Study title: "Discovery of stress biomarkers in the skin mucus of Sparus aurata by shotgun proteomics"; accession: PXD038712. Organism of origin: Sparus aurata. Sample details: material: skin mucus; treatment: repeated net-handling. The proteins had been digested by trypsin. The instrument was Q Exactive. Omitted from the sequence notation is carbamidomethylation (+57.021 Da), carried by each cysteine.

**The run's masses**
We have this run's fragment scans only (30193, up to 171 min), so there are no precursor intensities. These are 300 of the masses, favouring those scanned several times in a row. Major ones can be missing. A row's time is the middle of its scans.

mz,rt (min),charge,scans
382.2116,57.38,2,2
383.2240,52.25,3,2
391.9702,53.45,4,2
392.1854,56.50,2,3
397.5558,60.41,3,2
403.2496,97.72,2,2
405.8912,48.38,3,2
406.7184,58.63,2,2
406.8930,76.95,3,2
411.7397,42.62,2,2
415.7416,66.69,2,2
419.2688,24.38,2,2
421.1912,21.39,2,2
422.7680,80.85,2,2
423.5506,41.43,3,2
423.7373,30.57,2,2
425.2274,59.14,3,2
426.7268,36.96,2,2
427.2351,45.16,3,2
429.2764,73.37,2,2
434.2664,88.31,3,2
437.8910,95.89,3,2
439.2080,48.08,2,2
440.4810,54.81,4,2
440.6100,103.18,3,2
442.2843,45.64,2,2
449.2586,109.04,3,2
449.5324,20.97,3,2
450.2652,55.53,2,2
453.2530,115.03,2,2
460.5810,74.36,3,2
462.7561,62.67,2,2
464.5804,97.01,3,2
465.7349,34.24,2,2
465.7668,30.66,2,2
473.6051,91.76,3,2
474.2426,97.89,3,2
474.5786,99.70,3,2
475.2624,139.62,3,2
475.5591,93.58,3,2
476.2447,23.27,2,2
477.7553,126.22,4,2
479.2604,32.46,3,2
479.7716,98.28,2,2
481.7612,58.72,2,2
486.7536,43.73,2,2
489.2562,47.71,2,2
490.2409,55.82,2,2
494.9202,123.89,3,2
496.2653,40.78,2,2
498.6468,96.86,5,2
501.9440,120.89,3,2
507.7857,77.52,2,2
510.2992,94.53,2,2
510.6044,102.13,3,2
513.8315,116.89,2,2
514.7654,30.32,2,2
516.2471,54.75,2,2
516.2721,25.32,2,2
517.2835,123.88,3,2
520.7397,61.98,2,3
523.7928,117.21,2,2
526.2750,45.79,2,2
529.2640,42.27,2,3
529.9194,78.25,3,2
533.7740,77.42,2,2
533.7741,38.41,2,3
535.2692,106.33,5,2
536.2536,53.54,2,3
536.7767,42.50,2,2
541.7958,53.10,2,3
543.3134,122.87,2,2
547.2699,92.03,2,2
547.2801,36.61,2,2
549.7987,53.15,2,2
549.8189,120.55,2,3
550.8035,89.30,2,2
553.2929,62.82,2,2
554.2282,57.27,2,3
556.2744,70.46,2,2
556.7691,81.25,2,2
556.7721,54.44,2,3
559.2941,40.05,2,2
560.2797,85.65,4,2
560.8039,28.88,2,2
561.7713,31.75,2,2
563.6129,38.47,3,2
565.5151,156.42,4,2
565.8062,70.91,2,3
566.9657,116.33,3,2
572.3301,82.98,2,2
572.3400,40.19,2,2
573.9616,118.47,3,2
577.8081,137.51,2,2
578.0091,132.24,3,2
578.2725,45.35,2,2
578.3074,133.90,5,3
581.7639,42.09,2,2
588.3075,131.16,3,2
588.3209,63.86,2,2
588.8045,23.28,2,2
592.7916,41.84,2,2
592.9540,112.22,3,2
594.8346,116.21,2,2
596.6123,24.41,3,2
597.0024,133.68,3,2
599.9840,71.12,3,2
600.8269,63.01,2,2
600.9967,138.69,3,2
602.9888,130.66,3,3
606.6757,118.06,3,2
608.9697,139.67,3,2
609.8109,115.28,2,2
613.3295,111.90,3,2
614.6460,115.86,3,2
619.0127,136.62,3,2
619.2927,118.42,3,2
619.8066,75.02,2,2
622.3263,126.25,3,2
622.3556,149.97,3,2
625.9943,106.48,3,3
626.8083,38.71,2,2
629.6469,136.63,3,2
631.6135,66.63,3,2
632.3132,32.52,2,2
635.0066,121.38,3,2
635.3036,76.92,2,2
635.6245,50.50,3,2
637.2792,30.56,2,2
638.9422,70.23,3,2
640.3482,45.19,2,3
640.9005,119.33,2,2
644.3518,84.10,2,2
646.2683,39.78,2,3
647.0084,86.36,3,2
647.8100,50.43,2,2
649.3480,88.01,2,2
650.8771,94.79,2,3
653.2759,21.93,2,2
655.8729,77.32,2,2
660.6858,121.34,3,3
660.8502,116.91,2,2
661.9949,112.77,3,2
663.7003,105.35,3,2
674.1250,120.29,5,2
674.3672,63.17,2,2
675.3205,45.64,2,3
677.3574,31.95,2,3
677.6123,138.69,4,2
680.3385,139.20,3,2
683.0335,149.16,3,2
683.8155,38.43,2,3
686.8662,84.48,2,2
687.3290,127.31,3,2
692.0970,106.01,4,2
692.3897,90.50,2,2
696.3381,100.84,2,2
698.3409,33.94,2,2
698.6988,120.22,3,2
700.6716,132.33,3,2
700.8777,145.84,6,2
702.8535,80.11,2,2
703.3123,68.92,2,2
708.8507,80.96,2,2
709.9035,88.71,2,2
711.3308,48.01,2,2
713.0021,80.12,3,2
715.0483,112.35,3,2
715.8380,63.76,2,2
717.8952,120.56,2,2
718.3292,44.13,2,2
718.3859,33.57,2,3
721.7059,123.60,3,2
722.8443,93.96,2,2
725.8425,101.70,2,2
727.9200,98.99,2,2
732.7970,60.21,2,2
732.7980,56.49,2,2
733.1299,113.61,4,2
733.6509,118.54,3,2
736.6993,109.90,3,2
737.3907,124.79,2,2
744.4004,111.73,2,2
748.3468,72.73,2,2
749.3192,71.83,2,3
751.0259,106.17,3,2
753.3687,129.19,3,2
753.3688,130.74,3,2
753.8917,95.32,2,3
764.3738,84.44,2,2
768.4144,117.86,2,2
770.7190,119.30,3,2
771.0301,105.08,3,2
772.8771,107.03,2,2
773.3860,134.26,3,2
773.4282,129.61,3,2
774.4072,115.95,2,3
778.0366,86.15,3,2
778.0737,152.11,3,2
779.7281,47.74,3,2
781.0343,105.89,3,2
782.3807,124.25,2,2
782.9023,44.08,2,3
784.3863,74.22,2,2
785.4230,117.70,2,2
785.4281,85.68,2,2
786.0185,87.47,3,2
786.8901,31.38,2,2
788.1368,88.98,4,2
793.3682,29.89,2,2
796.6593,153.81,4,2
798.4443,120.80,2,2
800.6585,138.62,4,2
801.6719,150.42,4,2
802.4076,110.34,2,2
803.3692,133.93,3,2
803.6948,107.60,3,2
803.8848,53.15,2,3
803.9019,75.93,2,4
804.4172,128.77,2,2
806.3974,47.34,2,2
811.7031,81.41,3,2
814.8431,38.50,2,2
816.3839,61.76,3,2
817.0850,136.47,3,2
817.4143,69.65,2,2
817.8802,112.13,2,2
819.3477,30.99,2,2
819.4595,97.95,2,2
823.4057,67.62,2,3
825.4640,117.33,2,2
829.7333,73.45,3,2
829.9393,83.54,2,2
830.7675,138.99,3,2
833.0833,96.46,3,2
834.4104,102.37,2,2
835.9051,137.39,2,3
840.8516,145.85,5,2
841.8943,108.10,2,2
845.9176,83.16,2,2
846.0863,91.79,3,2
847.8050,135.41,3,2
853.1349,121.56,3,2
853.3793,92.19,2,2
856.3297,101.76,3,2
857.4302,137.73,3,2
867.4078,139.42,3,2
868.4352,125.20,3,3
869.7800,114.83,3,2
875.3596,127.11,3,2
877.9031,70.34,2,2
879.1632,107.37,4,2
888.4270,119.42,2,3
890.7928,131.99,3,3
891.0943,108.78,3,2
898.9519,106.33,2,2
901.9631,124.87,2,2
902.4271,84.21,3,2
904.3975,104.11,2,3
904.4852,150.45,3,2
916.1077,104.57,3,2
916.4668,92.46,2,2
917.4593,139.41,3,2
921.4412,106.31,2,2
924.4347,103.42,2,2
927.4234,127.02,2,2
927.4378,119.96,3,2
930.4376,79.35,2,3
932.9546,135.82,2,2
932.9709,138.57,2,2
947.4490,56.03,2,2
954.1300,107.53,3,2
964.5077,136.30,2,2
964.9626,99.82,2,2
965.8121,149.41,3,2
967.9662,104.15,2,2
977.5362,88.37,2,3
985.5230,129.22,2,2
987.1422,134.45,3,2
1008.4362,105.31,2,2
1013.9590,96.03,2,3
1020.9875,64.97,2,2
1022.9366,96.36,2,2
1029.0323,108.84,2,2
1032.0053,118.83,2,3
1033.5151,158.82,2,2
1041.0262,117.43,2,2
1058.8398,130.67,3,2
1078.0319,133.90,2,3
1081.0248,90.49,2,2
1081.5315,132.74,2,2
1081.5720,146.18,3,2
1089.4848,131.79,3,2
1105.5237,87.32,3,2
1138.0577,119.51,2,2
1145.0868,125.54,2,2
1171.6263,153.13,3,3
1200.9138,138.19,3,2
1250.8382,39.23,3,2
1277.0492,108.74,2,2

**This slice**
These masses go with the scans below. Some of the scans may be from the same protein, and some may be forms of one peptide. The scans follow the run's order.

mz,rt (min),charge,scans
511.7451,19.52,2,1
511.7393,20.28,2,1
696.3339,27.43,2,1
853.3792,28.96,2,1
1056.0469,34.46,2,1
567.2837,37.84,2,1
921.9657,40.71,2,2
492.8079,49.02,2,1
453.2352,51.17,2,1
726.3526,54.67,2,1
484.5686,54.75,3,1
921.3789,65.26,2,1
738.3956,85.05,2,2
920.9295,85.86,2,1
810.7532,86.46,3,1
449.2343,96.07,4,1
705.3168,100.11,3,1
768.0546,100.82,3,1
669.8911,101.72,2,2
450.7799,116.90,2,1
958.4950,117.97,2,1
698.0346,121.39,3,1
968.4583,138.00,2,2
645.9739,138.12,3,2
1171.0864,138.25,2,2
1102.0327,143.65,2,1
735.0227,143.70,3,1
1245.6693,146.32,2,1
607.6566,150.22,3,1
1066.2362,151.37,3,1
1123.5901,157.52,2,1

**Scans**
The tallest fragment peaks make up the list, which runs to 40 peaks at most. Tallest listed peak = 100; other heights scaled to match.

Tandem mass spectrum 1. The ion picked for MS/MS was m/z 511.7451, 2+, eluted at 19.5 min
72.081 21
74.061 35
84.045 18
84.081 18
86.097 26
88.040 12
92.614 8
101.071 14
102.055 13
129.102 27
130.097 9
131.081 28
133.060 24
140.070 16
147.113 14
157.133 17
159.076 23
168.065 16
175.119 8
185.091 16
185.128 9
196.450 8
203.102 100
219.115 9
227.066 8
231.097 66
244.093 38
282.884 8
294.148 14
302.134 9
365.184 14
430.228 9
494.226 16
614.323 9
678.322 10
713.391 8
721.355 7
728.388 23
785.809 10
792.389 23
Candidate sequences: {"TEANIEAM(+15.99)K": "99%"}
What each peak is:
74.061,a1
84.045,immonium E-H2O
84.081,immonium K-NH3
86.097,immonium L/I
102.055,immonium E
129.102,y1-H2O
147.113,y1
203.102,a2
231.097,b2
294.148,y2
302.134,b3
365.184,y3
430.228,y4-CH4SO
494.226,y4
721.355,y6
728.388,y7-CH4SO
792.389,y7

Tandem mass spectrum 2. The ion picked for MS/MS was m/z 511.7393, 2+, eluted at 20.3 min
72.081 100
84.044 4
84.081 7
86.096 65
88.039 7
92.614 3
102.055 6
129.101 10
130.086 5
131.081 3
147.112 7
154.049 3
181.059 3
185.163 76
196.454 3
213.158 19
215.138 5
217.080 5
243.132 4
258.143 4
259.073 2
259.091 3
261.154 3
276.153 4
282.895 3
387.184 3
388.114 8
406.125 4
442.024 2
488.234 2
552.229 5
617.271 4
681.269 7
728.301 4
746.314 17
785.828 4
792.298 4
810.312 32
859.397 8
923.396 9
Candidate sequences: {"VLEEM(+15.99)EEK": "99%"}
What each peak is:
72.081,immonium V
84.044,immonium E-H2O
84.081,immonium K-NH3
86.096,immonium L/I
102.055,immonium E
129.101,y1-H2O
130.086,y1-NH3
147.112,y1
185.163,a2
213.158,b2
215.138,int. LE-CO
243.132,int. LE
258.143,y2-H2O
259.091,int. EE
276.153,y2
387.184,y3-H2O
388.114,int. EEM(+15.99)-H2O
406.125,int. EEM(+15.99)
488.234,y4-CH4SO
552.229,y4
617.271,y5-CH4SO
681.269,y5
746.314,y6-CH4SO
792.298,y6-H2O
810.312,y6
859.397,y7-CH4SO
923.396,y7

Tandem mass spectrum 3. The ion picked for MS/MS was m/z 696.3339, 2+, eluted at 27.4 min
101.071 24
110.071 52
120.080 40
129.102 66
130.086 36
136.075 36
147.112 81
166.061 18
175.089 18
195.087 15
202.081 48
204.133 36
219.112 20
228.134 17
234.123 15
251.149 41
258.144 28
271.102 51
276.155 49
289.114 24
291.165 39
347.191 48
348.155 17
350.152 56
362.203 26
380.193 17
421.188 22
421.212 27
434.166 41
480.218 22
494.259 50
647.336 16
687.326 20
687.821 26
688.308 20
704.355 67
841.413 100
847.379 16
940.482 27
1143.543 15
Candidate sequences: {"NSSYVHGGLDASGK": "99%"}
What each peak is:
110.071,immonium H
129.102,y1-H2O
130.086,y1-NH3
136.075,immonium Y
147.112,y1
195.087,int. HG
202.081,b2
204.133,y2
228.134,int. GGL
271.102,b3-H2O
289.114,b3
291.165,y3
362.203,y4
421.212,y9 2+
434.166,b4-H2O
647.336,y7
687.326,p-H2O 2+
687.821,p-NH3 2+
688.308,b6
704.355,y8
841.413,y9
940.482,y10

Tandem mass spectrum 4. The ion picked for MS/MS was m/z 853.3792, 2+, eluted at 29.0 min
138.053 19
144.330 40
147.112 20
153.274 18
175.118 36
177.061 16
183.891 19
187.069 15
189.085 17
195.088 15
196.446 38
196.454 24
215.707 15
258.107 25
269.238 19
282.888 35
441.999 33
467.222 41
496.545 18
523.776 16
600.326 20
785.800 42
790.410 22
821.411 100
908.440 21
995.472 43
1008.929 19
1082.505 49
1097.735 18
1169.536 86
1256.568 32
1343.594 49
Candidate sequences: {"TSSSSSSSSSPSGLYER": "99%"}
What each peak is:
175.118,y1
189.085,b2
258.107,b3-H2O
467.222,y3
821.411,y7
908.440,y8
995.472,y9
1082.505,y10
1169.536,y11
1256.568,y12
1343.594,y13

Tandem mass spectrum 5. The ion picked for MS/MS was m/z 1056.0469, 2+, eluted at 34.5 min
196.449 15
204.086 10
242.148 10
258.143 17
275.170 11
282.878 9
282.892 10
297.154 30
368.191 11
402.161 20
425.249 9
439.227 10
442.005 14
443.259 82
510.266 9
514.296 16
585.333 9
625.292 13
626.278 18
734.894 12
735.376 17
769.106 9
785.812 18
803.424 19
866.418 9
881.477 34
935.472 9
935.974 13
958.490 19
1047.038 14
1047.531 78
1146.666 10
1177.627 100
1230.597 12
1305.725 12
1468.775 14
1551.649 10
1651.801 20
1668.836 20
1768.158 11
Candidate sequences: {"QITGQDYKPGAAPAQAAPAQK": "90%"}
What each peak is:
242.148,b2
258.143,y2-NH3
275.170,y2
297.154,int. PAQ
368.191,int. APAQ
402.161,int. TGQD
425.249,y4-H2O
439.227,int. PAQAA
443.259,y4
510.266,b5-H2O
514.296,y5
585.333,y6
625.292,b6-H2O
626.278,b6-NH3
734.894,y15 2+
881.477,y9
935.472,y19 2+
935.974,y19 2+ 13C
1047.038,p-H2O 2+
1047.531,p-NH3 2+
1177.627,y13
1230.597,b12
1305.725,y14
1468.775,y15
1651.801,b17-NH3
1668.836,b17

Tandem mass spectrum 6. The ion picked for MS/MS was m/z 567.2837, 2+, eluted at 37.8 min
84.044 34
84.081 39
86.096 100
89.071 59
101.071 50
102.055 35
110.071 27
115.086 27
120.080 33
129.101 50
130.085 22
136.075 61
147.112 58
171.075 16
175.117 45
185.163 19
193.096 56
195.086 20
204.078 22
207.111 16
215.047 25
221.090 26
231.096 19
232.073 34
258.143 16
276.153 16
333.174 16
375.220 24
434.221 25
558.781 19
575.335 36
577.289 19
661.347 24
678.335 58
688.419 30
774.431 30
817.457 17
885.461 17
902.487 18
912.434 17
Candidate sequences: {"ACQLNLTADK": "99%"}
What each peak is:
84.044,immonium Q-NH3
84.081,immonium K-NH3
86.096,immonium L/I
101.071,immonium Q
129.101,y1-H2O
130.085,y1-NH3
147.112,y1
204.078,a2
232.073,b2
333.174,y3
434.221,y4
661.347,y6
774.431,y7
885.461,y8-NH3
902.487,y8

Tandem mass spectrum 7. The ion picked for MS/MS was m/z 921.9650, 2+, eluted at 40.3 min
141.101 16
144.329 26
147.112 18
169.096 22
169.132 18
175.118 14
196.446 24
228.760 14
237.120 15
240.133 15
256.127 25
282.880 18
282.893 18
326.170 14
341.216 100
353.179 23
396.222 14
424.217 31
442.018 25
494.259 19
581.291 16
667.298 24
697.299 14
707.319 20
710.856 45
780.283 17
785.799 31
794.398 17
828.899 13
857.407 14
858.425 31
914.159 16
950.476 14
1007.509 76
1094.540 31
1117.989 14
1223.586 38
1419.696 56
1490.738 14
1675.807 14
Candidate sequences: {"APSPAPVESPPNTQEPPK": "99%"}
What each peak is:
141.101,a2
147.112,y1
169.096,b2
256.127,b3
326.170,int. PVE
341.216,y3
353.179,b4
396.222,a5
424.217,b5
494.259,int. PAPVE
581.291,y5-NH3
667.298,int. PPNTQE
794.398,y15 2+
1007.509,y9
1094.540,y10
1223.586,y11
1419.696,y13
1490.738,y14

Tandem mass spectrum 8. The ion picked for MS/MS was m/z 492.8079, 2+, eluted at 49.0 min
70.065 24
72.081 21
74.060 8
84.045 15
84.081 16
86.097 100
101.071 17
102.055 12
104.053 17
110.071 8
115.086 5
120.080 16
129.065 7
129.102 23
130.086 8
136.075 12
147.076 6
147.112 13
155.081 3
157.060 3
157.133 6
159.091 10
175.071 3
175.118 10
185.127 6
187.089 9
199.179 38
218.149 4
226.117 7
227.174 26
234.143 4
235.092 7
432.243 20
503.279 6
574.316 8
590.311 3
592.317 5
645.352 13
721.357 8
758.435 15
Candidate sequences: {"ILLAAAPTSK": "95%", "LLLAAAPTSK": "5%"}
These differ only by I and L, which have the same mass.
What each peak is under the best match:
70.065,immonium P
74.060,immonium T
84.081,immonium K-NH3
86.097,immonium L/I
129.102,y1-H2O
130.086,y1-NH3
147.112,y1
157.133,int. LA-CO
185.127,int. LA
199.179,a2
227.174,b2
234.143,y2
432.243,y4
503.279,y5
574.316,y6
645.352,y7
758.435,y8

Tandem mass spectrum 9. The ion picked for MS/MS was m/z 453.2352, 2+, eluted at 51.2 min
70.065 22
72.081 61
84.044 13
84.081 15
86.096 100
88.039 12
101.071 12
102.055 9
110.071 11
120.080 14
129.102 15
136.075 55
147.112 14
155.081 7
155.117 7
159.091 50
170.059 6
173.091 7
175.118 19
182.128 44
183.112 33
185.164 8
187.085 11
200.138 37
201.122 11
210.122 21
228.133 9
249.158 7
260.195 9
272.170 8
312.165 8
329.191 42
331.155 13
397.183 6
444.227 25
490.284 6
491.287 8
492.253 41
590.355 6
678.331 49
Candidate sequences: {"QVWYGPR": "99%"}
What each peak is:
70.065,immonium P
72.081,immonium V
84.044,immonium Q-NH3
101.071,a1
136.075,immonium Y
155.081,int. GP
159.091,immonium W
175.118,y1
200.138,a2
210.122,b2-H2O
228.133,b2
272.170,y2
312.165,y3-NH3
329.191,y3
331.155,y5-NH3 2+
397.183,b3-NH3
444.227,p-H2O 2+
492.253,y4
678.331,y5

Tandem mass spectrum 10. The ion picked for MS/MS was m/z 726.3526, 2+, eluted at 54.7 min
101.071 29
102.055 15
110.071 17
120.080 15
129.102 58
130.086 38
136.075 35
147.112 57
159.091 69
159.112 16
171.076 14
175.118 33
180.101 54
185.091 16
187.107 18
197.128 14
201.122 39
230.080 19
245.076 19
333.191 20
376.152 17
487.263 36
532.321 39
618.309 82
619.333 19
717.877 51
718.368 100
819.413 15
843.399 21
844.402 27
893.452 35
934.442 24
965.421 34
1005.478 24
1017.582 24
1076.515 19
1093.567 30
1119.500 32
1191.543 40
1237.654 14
Candidate sequences: {"TDLRDNYSPGWK": "90%"}
What each peak is:
129.102,y1-H2O
130.086,y1-NH3
136.075,immonium Y
147.112,y1
159.091,immonium W
333.191,y2
487.263,y4
618.309,y10 2+
965.421,b8
1119.500,b10

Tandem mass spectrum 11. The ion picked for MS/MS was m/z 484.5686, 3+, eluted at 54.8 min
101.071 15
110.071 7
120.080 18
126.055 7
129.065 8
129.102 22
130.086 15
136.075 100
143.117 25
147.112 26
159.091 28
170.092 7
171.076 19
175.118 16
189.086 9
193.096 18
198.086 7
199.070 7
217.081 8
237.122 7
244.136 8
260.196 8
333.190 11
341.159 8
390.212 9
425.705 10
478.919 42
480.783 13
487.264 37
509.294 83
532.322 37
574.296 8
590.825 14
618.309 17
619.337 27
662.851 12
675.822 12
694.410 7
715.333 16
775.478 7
Same neutral mass as scan 10, at another charge and at about the same time. The peaks in common include that scan's y1, y2, y4 and y10 2+.
Candidate sequences: {"TDLRDNYSPGWK": "99%"}
What each peak is:
129.102,y1-H2O
130.086,y1-NH3
136.075,immonium Y
147.112,y1
159.091,immonium W
189.086,a2
199.070,b2-H2O
217.081,b2
244.136,y4 2+
333.190,y2
341.159,int. PGW
390.212,y3
487.264,y4
574.296,y5
618.309,y10 2+
675.822,y11 2+
715.333,b6

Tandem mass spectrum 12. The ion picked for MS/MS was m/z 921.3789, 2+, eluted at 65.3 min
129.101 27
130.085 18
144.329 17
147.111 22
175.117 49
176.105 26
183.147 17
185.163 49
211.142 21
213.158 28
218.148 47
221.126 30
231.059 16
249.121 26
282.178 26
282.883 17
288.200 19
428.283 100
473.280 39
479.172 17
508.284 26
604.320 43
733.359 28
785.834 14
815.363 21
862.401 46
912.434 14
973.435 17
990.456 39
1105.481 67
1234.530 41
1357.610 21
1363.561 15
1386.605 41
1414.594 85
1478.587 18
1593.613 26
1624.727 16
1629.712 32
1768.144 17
Candidate sequences: {"FTDDEEDQEEMGQLR": "99%"}
What each peak is:
175.117,y1
221.126,a2
231.059,int. DD
249.121,b2
288.200,y2
473.280,y4
479.172,b4
604.320,y5
733.359,y6
862.401,y7
973.435,y8-NH3
990.456,y8
1105.481,y9
1234.530,y10
1363.561,y11
1478.587,y12
1593.613,y13

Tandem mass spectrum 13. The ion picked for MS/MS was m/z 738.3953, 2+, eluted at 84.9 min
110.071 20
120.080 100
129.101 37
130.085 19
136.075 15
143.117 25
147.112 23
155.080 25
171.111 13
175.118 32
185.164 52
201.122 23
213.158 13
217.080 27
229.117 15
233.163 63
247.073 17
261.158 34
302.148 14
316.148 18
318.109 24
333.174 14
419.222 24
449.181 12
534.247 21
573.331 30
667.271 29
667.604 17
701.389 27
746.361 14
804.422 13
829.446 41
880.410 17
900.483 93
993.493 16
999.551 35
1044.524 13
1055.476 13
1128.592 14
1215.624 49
Candidate sequences: {"LFSEVAQQGELVR": "99%"}
What each peak is:
120.080,immonium F
143.117,int. VA-CO
171.111,int. VA
175.118,y1
185.164,int. LV-CO
201.122,int. EV-CO
213.158,int. LV
217.080,int. SE
229.117,int. EV
233.163,a2
261.158,b2
316.148,int. SEV
573.331,y5
701.389,y6
829.446,y7
900.483,y8
999.551,y9
1128.592,y10
1215.624,y11

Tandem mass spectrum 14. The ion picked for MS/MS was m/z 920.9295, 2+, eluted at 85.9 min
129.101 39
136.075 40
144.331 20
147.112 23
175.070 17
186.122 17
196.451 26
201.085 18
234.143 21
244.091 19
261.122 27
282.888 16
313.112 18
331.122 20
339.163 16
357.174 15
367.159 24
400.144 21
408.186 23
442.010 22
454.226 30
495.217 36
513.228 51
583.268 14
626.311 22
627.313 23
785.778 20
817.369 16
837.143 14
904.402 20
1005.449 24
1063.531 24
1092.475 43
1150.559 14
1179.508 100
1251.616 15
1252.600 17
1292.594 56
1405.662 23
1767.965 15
Candidate sequences: {"SSSSSLLSSTSSFEGYSK": "99%"}
What each peak is:
129.101,y1-H2O
136.075,immonium Y
147.112,y1
175.070,b2
234.143,y2
244.091,b3-H2O
331.122,b4-H2O
454.226,y4
583.268,y5
817.369,y7
904.402,y8
1005.449,y9
1092.475,y10
1179.508,y11
1292.594,y12

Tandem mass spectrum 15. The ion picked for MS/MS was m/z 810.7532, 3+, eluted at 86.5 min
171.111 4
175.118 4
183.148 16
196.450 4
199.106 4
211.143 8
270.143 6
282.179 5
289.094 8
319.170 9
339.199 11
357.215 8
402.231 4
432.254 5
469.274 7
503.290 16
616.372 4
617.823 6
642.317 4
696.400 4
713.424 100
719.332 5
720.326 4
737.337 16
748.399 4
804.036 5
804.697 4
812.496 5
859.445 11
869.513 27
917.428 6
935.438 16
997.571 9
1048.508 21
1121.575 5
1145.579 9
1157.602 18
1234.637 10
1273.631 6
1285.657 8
Candidate sequences: {"KSEYTQPTPIQCQGVPIALSGR": "99%"}
What each peak is:
175.118,y1
183.148,int. PI-CO
199.106,b2-NH3
211.143,int. PI
282.179,int. PIA
289.094,int. QC
319.170,y3
339.199,int. PIQ
357.215,y7 2+
432.254,y4
503.290,y5
616.372,y6
696.400,y7-NH3
713.424,y7
719.332,b6-H2O
737.337,b6
748.399,y14 2+
812.496,y8
869.513,y9
917.428,b8-H2O
935.438,b8
997.571,y10
1145.579,b10
1157.602,y11
1273.631,b11
1285.657,y12

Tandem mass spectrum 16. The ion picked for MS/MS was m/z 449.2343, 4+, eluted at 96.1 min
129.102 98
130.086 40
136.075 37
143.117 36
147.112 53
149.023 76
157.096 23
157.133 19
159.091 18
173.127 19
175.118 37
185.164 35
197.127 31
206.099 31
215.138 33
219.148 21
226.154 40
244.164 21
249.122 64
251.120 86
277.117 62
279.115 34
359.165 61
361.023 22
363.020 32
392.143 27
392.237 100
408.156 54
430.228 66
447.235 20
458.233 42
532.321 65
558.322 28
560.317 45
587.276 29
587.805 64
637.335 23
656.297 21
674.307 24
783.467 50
Candidate sequences: {"MFEIVFEDPKKPGEK": "99%"}
What each peak is:
129.102,y1-H2O
130.086,y1-NH3
147.112,y1
251.120,a2
279.115,b2
392.143,int. FED
392.237,y7 2+
408.156,b3
430.228,y4
558.322,y5
587.805,y10 2+
637.335,y11 2+
783.467,y7

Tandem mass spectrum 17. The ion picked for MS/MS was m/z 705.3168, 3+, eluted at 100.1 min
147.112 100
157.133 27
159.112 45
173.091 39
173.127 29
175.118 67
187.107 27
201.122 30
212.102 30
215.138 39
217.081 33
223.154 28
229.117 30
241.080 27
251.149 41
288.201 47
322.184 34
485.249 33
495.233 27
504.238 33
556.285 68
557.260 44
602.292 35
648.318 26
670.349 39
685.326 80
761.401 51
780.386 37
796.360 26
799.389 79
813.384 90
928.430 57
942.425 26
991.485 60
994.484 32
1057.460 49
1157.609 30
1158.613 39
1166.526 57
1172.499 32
Candidate sequences: {"GIRDDIEEEDEQEAYFR": "99%"}
What each peak is:
175.118,y1
201.122,int. DI-CO
229.117,int. DI
322.184,y2
485.249,y3
556.285,y4
557.260,b5
670.349,b6
685.326,y5
796.360,y6-NH3
799.389,b7
813.384,y6
928.430,b8
942.425,y7
1057.460,p 2+
1172.499,b10

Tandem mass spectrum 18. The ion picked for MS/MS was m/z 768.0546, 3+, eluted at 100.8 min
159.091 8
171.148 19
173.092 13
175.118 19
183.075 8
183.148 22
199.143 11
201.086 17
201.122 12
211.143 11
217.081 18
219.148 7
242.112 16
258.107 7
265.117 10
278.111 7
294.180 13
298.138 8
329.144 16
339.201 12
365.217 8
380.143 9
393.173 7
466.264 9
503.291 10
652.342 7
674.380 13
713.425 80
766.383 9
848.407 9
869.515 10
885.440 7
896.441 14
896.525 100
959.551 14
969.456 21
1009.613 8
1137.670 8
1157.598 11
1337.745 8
Compared with scan 15, this peptide measures about 128.10 Da lighter. Recurring here: that scan's y1, y5, y7, y9 and y11.
Candidate sequences: {"SEYTQPTPIQCQGVPIALSGR": "90%"}
What each peak is:
175.118,y1
217.081,b2
339.201,int. PIQ
380.143,b3
393.173,int. YTQ
503.291,y5
713.425,y7
869.515,y9
1157.598,y11

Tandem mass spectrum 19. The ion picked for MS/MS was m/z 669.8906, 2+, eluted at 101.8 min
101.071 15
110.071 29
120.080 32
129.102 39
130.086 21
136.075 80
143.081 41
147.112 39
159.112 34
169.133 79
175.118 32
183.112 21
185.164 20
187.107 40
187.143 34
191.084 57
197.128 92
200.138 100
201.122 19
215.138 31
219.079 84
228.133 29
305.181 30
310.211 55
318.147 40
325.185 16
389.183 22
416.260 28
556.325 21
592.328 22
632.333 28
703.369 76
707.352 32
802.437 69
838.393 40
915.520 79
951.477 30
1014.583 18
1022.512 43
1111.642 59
Candidate sequences: {"NLPVLVATDVAAR": "99%"}
What each peak is:
175.118,y1
200.138,a2
228.133,b2
310.211,int. LPV
325.185,b3
416.260,y4
556.325,y11 2+
632.333,y6
703.369,y7
802.437,y8
915.520,y9
1014.583,y10
1111.642,y11

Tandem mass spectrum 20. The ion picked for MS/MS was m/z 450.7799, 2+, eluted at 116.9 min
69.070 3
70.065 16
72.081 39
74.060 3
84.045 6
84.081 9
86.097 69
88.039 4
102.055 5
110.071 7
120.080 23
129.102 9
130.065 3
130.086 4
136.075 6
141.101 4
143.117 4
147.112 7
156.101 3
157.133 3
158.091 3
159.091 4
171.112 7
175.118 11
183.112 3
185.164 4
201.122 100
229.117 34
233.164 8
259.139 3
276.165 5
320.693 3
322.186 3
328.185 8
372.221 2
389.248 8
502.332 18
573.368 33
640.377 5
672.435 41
Candidate sequences: {"DIVALLTR": "99%"}
What each peak is:
72.081,immonium V
74.060,immonium T
86.097,immonium L/I
88.039,a1
143.117,int. VA-CO
158.091,y1-NH3
171.112,int. VA
175.118,y1
201.122,a2
229.117,b2
259.139,y2-NH3
276.165,y2
328.185,b3
372.221,y3-NH3
389.248,y3
502.332,y4
573.368,y5
672.435,y6

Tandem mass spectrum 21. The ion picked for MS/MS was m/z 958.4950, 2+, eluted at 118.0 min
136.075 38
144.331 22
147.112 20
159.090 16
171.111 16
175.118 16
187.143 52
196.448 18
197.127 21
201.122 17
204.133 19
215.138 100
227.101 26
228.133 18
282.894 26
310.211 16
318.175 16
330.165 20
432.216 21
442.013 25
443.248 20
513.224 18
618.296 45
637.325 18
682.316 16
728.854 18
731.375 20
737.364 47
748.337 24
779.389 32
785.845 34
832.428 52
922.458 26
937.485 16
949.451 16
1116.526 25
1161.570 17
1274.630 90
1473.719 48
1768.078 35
Candidate sequences: {"ITIDPESNTITIWNNGK": "99%"}
What each peak is:
147.112,y1
159.090,immonium W
187.143,a2
197.127,b2-H2O
204.133,y2
215.138,b2
227.101,int. PE
310.211,b3-H2O
318.175,y3
330.165,int. TID
432.216,y4
443.248,b4
618.296,y5
728.854,y13-NH3 2+
731.375,y6
737.364,y13 2+
832.428,y7
1473.719,y13

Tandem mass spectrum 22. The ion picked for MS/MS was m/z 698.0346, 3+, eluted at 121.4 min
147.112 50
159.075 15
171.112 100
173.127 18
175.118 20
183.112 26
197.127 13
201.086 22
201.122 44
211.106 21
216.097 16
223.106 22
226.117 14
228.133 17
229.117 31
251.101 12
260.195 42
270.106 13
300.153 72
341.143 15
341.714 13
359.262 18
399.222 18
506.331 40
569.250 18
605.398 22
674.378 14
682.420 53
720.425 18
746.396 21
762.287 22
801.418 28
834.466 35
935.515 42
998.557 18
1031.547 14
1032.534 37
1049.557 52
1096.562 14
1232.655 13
Candidate sequences: {"QPDVVEGKTAAAEINTHRR": "25%", "something else": "75%"}
What each peak is:
175.118,y1
226.117,b2
341.143,b3
1049.557,y9-H2O
1096.562,b11

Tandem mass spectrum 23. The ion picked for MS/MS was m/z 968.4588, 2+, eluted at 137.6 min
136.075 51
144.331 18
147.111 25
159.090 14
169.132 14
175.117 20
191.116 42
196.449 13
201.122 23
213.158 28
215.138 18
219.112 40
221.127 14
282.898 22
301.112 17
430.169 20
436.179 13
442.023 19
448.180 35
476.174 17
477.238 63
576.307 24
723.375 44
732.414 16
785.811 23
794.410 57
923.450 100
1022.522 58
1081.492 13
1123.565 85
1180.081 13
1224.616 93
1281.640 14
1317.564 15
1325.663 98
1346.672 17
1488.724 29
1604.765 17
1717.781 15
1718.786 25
Candidate sequences: {"FAGGDYTTTVEAFVSASGR": "99%"}
What each peak is:
136.075,immonium Y
175.117,y1
191.116,a2
201.122,int. TV
219.112,b2
301.112,int. AGGD
430.169,b5-H2O
448.180,b5
477.238,y5
576.307,y6
723.375,y7
794.410,y8
923.450,y9
1022.522,y10
1123.565,y11
1224.616,y12
1325.663,y13
1488.724,y14
1717.781,y17
1718.786,y17 13C

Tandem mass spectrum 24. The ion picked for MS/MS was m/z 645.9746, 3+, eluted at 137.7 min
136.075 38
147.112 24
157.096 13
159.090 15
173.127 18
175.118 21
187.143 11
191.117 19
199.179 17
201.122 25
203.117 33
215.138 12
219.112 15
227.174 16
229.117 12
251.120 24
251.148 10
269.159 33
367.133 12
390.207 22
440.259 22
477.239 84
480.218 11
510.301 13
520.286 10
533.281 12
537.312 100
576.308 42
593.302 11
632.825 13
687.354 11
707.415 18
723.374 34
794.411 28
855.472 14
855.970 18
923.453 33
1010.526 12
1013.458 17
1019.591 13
The same neutral mass as scan 23, at another charge and at about the same time. Recurring here: that scan's b2, y1, y5, y6, y7, y8 and y9.
Candidate sequences: {"FAGGDYTTTVEAFVSASGR": "90%"}
What each peak is:
136.075,immonium Y
175.118,y1
191.117,a2
219.112,b2
390.207,y4
477.239,y5
576.308,y6
723.374,y7
794.411,y8
923.453,y9
1013.458,b10

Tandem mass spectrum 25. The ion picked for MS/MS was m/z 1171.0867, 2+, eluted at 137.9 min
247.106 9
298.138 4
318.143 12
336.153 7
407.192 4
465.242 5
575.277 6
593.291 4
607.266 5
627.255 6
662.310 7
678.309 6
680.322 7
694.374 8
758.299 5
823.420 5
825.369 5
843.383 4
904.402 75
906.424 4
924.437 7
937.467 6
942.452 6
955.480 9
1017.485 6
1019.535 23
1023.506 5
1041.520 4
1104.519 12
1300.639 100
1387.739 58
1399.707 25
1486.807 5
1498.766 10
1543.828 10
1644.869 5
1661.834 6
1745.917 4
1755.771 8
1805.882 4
Candidate sequences: {"YTALSGSYVVPVSIPEAAEEMK": "99%"}
What each peak is:
247.106,b2-H2O
298.138,int. PEA
318.143,b3-H2O
336.153,b3
407.192,y3
575.277,b6-H2O
593.291,b6
607.266,y5
627.255,int. PEAAEE
662.310,b7-H2O
678.309,y6
680.322,b7
825.369,b8-H2O
843.383,b8
904.402,y8
924.437,b9-H2O
942.452,b9
1017.485,y9
1023.506,b10-H2O
1041.520,b10
1104.519,y10
1300.639,y12
1399.707,y13
1498.766,y14
1661.834,y15
1805.882,y17
Probable co-eluting peptide: ASGPGLNTTGVPASLPVEFTIDAK (2+), giving y6 694.374, y7 823.420, b11 955.480, y9 1019.535, y13 1387.739, y14 1486.807, y15 1543.828, y16 1644.869, y17 1745.917

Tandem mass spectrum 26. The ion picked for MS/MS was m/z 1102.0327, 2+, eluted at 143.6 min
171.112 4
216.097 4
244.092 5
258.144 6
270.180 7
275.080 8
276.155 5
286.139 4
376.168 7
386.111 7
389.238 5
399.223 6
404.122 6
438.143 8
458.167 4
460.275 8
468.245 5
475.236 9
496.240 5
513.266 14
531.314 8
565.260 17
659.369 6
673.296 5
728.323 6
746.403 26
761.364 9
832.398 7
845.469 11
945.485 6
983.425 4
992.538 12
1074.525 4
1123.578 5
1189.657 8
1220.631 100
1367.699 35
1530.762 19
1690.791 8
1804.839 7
Candidate sequences: {"LGVENCYFPMFVSQAALEK": "99%"}
What each peak is:
171.112,b2
216.097,int. SQ
244.092,int. EN
258.144,y2-H2O
270.180,b3
275.080,int. NC
276.155,y2
286.139,int. GVE
376.168,int. FPM
386.111,int. ENC-H2O
389.238,y3
399.223,b4
404.122,int. ENC
438.143,int. NCY
460.275,y4
475.236,int. PMFV
496.240,b5-NH3
513.266,b5
531.314,y5
659.369,y6
673.296,b6
746.403,y7
845.469,y8
983.425,b8
992.538,y9
1123.578,y10
1220.631,y11
1367.699,y12
1530.762,y13
1690.791,y14
1804.839,y15

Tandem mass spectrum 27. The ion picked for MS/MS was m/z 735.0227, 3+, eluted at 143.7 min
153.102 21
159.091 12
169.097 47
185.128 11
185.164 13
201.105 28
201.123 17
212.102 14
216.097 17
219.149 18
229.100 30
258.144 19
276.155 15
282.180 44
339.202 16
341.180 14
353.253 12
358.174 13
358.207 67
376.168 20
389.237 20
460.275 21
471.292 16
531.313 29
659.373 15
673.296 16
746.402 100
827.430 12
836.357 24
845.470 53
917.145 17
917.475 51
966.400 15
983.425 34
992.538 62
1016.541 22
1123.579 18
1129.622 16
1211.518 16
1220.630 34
Same neutral mass as scan 26, at another charge and at about the same time. Recurring here: that scan's y4, y5, y6, y7, y8, y9, y10 and y11.
Candidate sequences: {"LGVENCYFPMFVSQAALEK": "99%"}
What each peak is:
153.102,b2-H2O
185.128,int. AL
201.105,int. PM-CO
216.097,int. SQ
229.100,int. PM
258.144,y2-H2O
276.155,y2
358.174,int. SQAA
376.168,int. FPM
389.237,y3
460.275,y4
531.313,y5
659.373,y6
673.296,b6
746.402,y7
836.357,b7
845.470,y8
966.400,b8-NH3
983.425,b8
992.538,y9
1123.579,y10
1211.518,b10
1220.630,y11
Probable co-eluting peptide: GIPALVSMLDIPNK (2+), giving b4 339.202, y3 358.207, y4 471.292, y8 917.475, y9 1016.541, y10 1129.622

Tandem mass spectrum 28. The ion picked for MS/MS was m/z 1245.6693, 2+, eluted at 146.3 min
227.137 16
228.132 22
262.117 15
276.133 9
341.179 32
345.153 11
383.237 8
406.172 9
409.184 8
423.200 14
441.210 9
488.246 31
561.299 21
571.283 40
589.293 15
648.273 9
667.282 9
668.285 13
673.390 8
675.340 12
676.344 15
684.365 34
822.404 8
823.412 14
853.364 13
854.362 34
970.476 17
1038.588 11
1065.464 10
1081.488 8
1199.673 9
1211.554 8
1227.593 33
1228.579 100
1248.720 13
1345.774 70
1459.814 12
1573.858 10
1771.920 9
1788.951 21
Candidate sequences: {"(+42.01)-ALNFTINTNNPPLGALLTAEHVK": "99%"}
What each peak is:
227.137,b2
228.132,int. LN
262.117,int. NF
341.179,b3
383.237,y3
488.246,b4
561.299,a5
571.283,b5-H2O
589.293,b5
673.390,y13 2+
684.365,y6
1038.588,y10
1248.720,y12
1345.774,y13
1459.814,y14
1573.858,y15
1771.920,y17-NH3
1788.951,y17

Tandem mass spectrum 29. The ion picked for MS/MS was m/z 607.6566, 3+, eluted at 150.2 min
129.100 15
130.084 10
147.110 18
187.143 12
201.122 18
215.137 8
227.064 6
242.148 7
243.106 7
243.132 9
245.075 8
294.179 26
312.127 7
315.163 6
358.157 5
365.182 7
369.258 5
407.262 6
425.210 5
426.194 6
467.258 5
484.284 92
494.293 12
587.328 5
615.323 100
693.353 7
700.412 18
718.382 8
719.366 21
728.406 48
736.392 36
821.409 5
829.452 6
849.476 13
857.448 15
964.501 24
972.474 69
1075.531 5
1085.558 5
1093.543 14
Candidate sequences: {"RLVDMLEDIQNSLFK": "99%"}
What each peak is:
129.100,y1-H2O
130.084,y1-NH3
147.110,y1
201.122,int. SL
215.137,int. LE-CO
227.064,int. ED-H2O
242.148,int. IQ
243.106,int. QN
243.132,int. LE
245.075,int. ED
294.179,y2
315.163,int. NSL
358.157,int. LED
369.258,b3
407.262,y3
467.258,b4-NH3
484.284,b4
494.293,y4
587.328,a5
615.323,b5
700.412,a6
718.382,y6-H2O
719.366,y6-NH3
728.406,b6
736.392,y6
829.452,a7
849.476,y7
857.448,b7
964.501,y8
972.474,b8
1075.531,y9-H2O
1085.558,b9
1093.543,y9

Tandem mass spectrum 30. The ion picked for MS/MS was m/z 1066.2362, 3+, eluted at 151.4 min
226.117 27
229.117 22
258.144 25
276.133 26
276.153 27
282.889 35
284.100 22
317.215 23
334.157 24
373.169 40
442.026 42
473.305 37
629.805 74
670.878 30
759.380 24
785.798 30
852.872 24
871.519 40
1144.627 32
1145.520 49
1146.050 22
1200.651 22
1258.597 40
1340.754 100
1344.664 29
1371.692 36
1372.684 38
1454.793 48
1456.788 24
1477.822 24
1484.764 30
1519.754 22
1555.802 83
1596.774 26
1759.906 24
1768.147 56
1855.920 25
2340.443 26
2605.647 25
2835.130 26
Candidate sequences: {"DGTMTVRPATDLLLAWNPVCLGLVEGVIGK picked at isotope +1": "90%"}
What each peak is:
229.117,int. DL
317.215,y3
473.305,y5
629.805,b12 2+
670.878,y13 2+
871.519,y9
1144.627,y11
1145.520,b11
1258.597,b12
1340.754,y13
1371.692,b13
1372.684,b13 13C
1454.793,y14
1484.764,b14
1555.802,b15
1855.920,b17

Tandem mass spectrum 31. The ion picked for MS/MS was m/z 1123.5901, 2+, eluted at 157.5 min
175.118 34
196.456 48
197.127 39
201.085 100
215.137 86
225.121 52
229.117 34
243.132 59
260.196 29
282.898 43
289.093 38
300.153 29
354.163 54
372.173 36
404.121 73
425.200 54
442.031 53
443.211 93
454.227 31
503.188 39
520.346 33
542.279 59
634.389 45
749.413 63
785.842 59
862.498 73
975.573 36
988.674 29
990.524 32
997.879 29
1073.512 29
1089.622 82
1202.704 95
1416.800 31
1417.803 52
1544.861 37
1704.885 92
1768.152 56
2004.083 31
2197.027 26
Candidate sequences: {"ELEAVCQDVLNLLDNFLIK": "99%"}
What each peak is:
201.085,int. EA
215.137,a2
225.121,b2-H2O
229.117,int. LD
243.132,b2
260.196,y2
289.093,int. CQ
300.153,int. EAV
354.163,b3-H2O
372.173,b3
404.121,int. CQD
425.200,b4-H2O
443.211,b4
503.188,int. VCQD
520.346,y4
542.279,b5
634.389,y5
749.413,y6
862.498,y7
975.573,y8
1089.622,y9
1202.704,y10
1416.800,y12
1417.803,y12 13C
1544.861,y13
1704.885,y14

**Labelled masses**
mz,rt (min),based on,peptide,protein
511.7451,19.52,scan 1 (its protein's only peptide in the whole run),TEANIEAM(+15.99)K,TATDN1 (rests on one peptide)
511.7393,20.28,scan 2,VLEEM(+15.99)EEK,G3BP2
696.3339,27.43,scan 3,NSSYVHGGLDASGK,G3BP2
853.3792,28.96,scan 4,TSSSSSSSSSPSGLYER,EPRS1
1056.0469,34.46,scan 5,QITGQDYKPGAAPAQAAPAQK,EPRS1
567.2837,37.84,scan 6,ACQLNLTADK,fadd
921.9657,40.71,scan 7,APSPAPVESPPNTQEPPK,G3BP2
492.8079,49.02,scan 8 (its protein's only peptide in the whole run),ILLAAAPTSK,STRIP1 (rests on one peptide)
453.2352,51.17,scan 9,QVWYGPR,EPRS1
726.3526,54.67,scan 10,TDLRDNYSPGWK,EPRS1
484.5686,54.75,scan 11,TDLRDNYSPGWK,EPRS1
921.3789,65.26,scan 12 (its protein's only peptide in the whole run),FTDDEEDQEEMGQLR,ZCCHC8 (rests on one peptide)
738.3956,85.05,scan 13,LFSEVAQQGELVR,EPRS1
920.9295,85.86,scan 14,SSSSSLLSSTSSFEGYSK,DDX42
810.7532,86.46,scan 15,KSEYTQPTPIQCQGVPIALSGR,DDX42
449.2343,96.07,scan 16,MFEIVFEDPKKPGEK,EPRS1
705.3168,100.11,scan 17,GIRDDIEEEDEQEAYFR,DDX42
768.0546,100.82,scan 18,SEYTQPTPIQCQGVPIALSGR,DDX42
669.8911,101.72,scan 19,NLPVLVATDVAAR,DDX42
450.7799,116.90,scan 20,DIVALLTR,TOP2B
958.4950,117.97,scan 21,ITIDPESNTITIWNNGK,TOP2B
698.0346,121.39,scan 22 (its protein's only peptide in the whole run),QPDVVEGKTAAAEINTHRR (only a guess),"plekhg6, if the peptide is right (rests on one peptide)"
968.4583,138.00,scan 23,FAGGDYTTTVEAFVSASGR,EPRS1
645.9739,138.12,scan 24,FAGGDYTTTVEAFVSASGR,EPRS1
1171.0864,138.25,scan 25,YTALSGSYVVPVSIPEAAEEMK,EPRS1
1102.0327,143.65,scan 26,LGVENCYFPMFVSQAALEK,EPRS1
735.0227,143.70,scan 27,LGVENCYFPMFVSQAALEK,EPRS1
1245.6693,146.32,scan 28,(+42.01)-ALNFTINTNNPPLGALLTAEHVK,EPRS1
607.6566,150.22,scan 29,RLVDMLEDIQNSLFK,EPRS1
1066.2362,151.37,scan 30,DGTMTVRPATDLLLAWNPVCLGLVEGVIGK picked at isotope +1,INPP5F
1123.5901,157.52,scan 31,ELEAVCQDVLNLLDNFLIK,YWHAG

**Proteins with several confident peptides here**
- Scans 2, 3 and 7: 3 peptides of G3BP stress granule assembly factor 2b (G3BP2, A0A671WR87). These scans cover residues 37-50 and 218-243 of its 508 residues.
- Scans 4, 5, 9, 10, 11, 13, 16, 23, 24, 25, 26, 27, 28 and 29: 11 peptides of Bifunctional glutamate/proline--tRNA ligase (EPRS1, A0A671YUF6). These scans cover residues 2-24, 512-533, 548-554, 896-912, 949-969, 1068-1080, 1234-1252, 1379-1397, 1414-1428, 1506-1517 and 1563-1577 of its 1675 residues.
- Scans 14, 15, 17, 18 and 19: 5 peptides of ATP-dependent RNA helicase DDX42 (DDX42, A0A671YEZ9). These scans cover residues 145-161, 270-291, 548-560 and 674-691 of its 908 residues.
- Scans 20 and 21: 2 peptides of DNA topoisomerase 2 (TOP2B, A0A671W9N2). These scans cover residues 116-132 and 243-250 of its 1358 residues.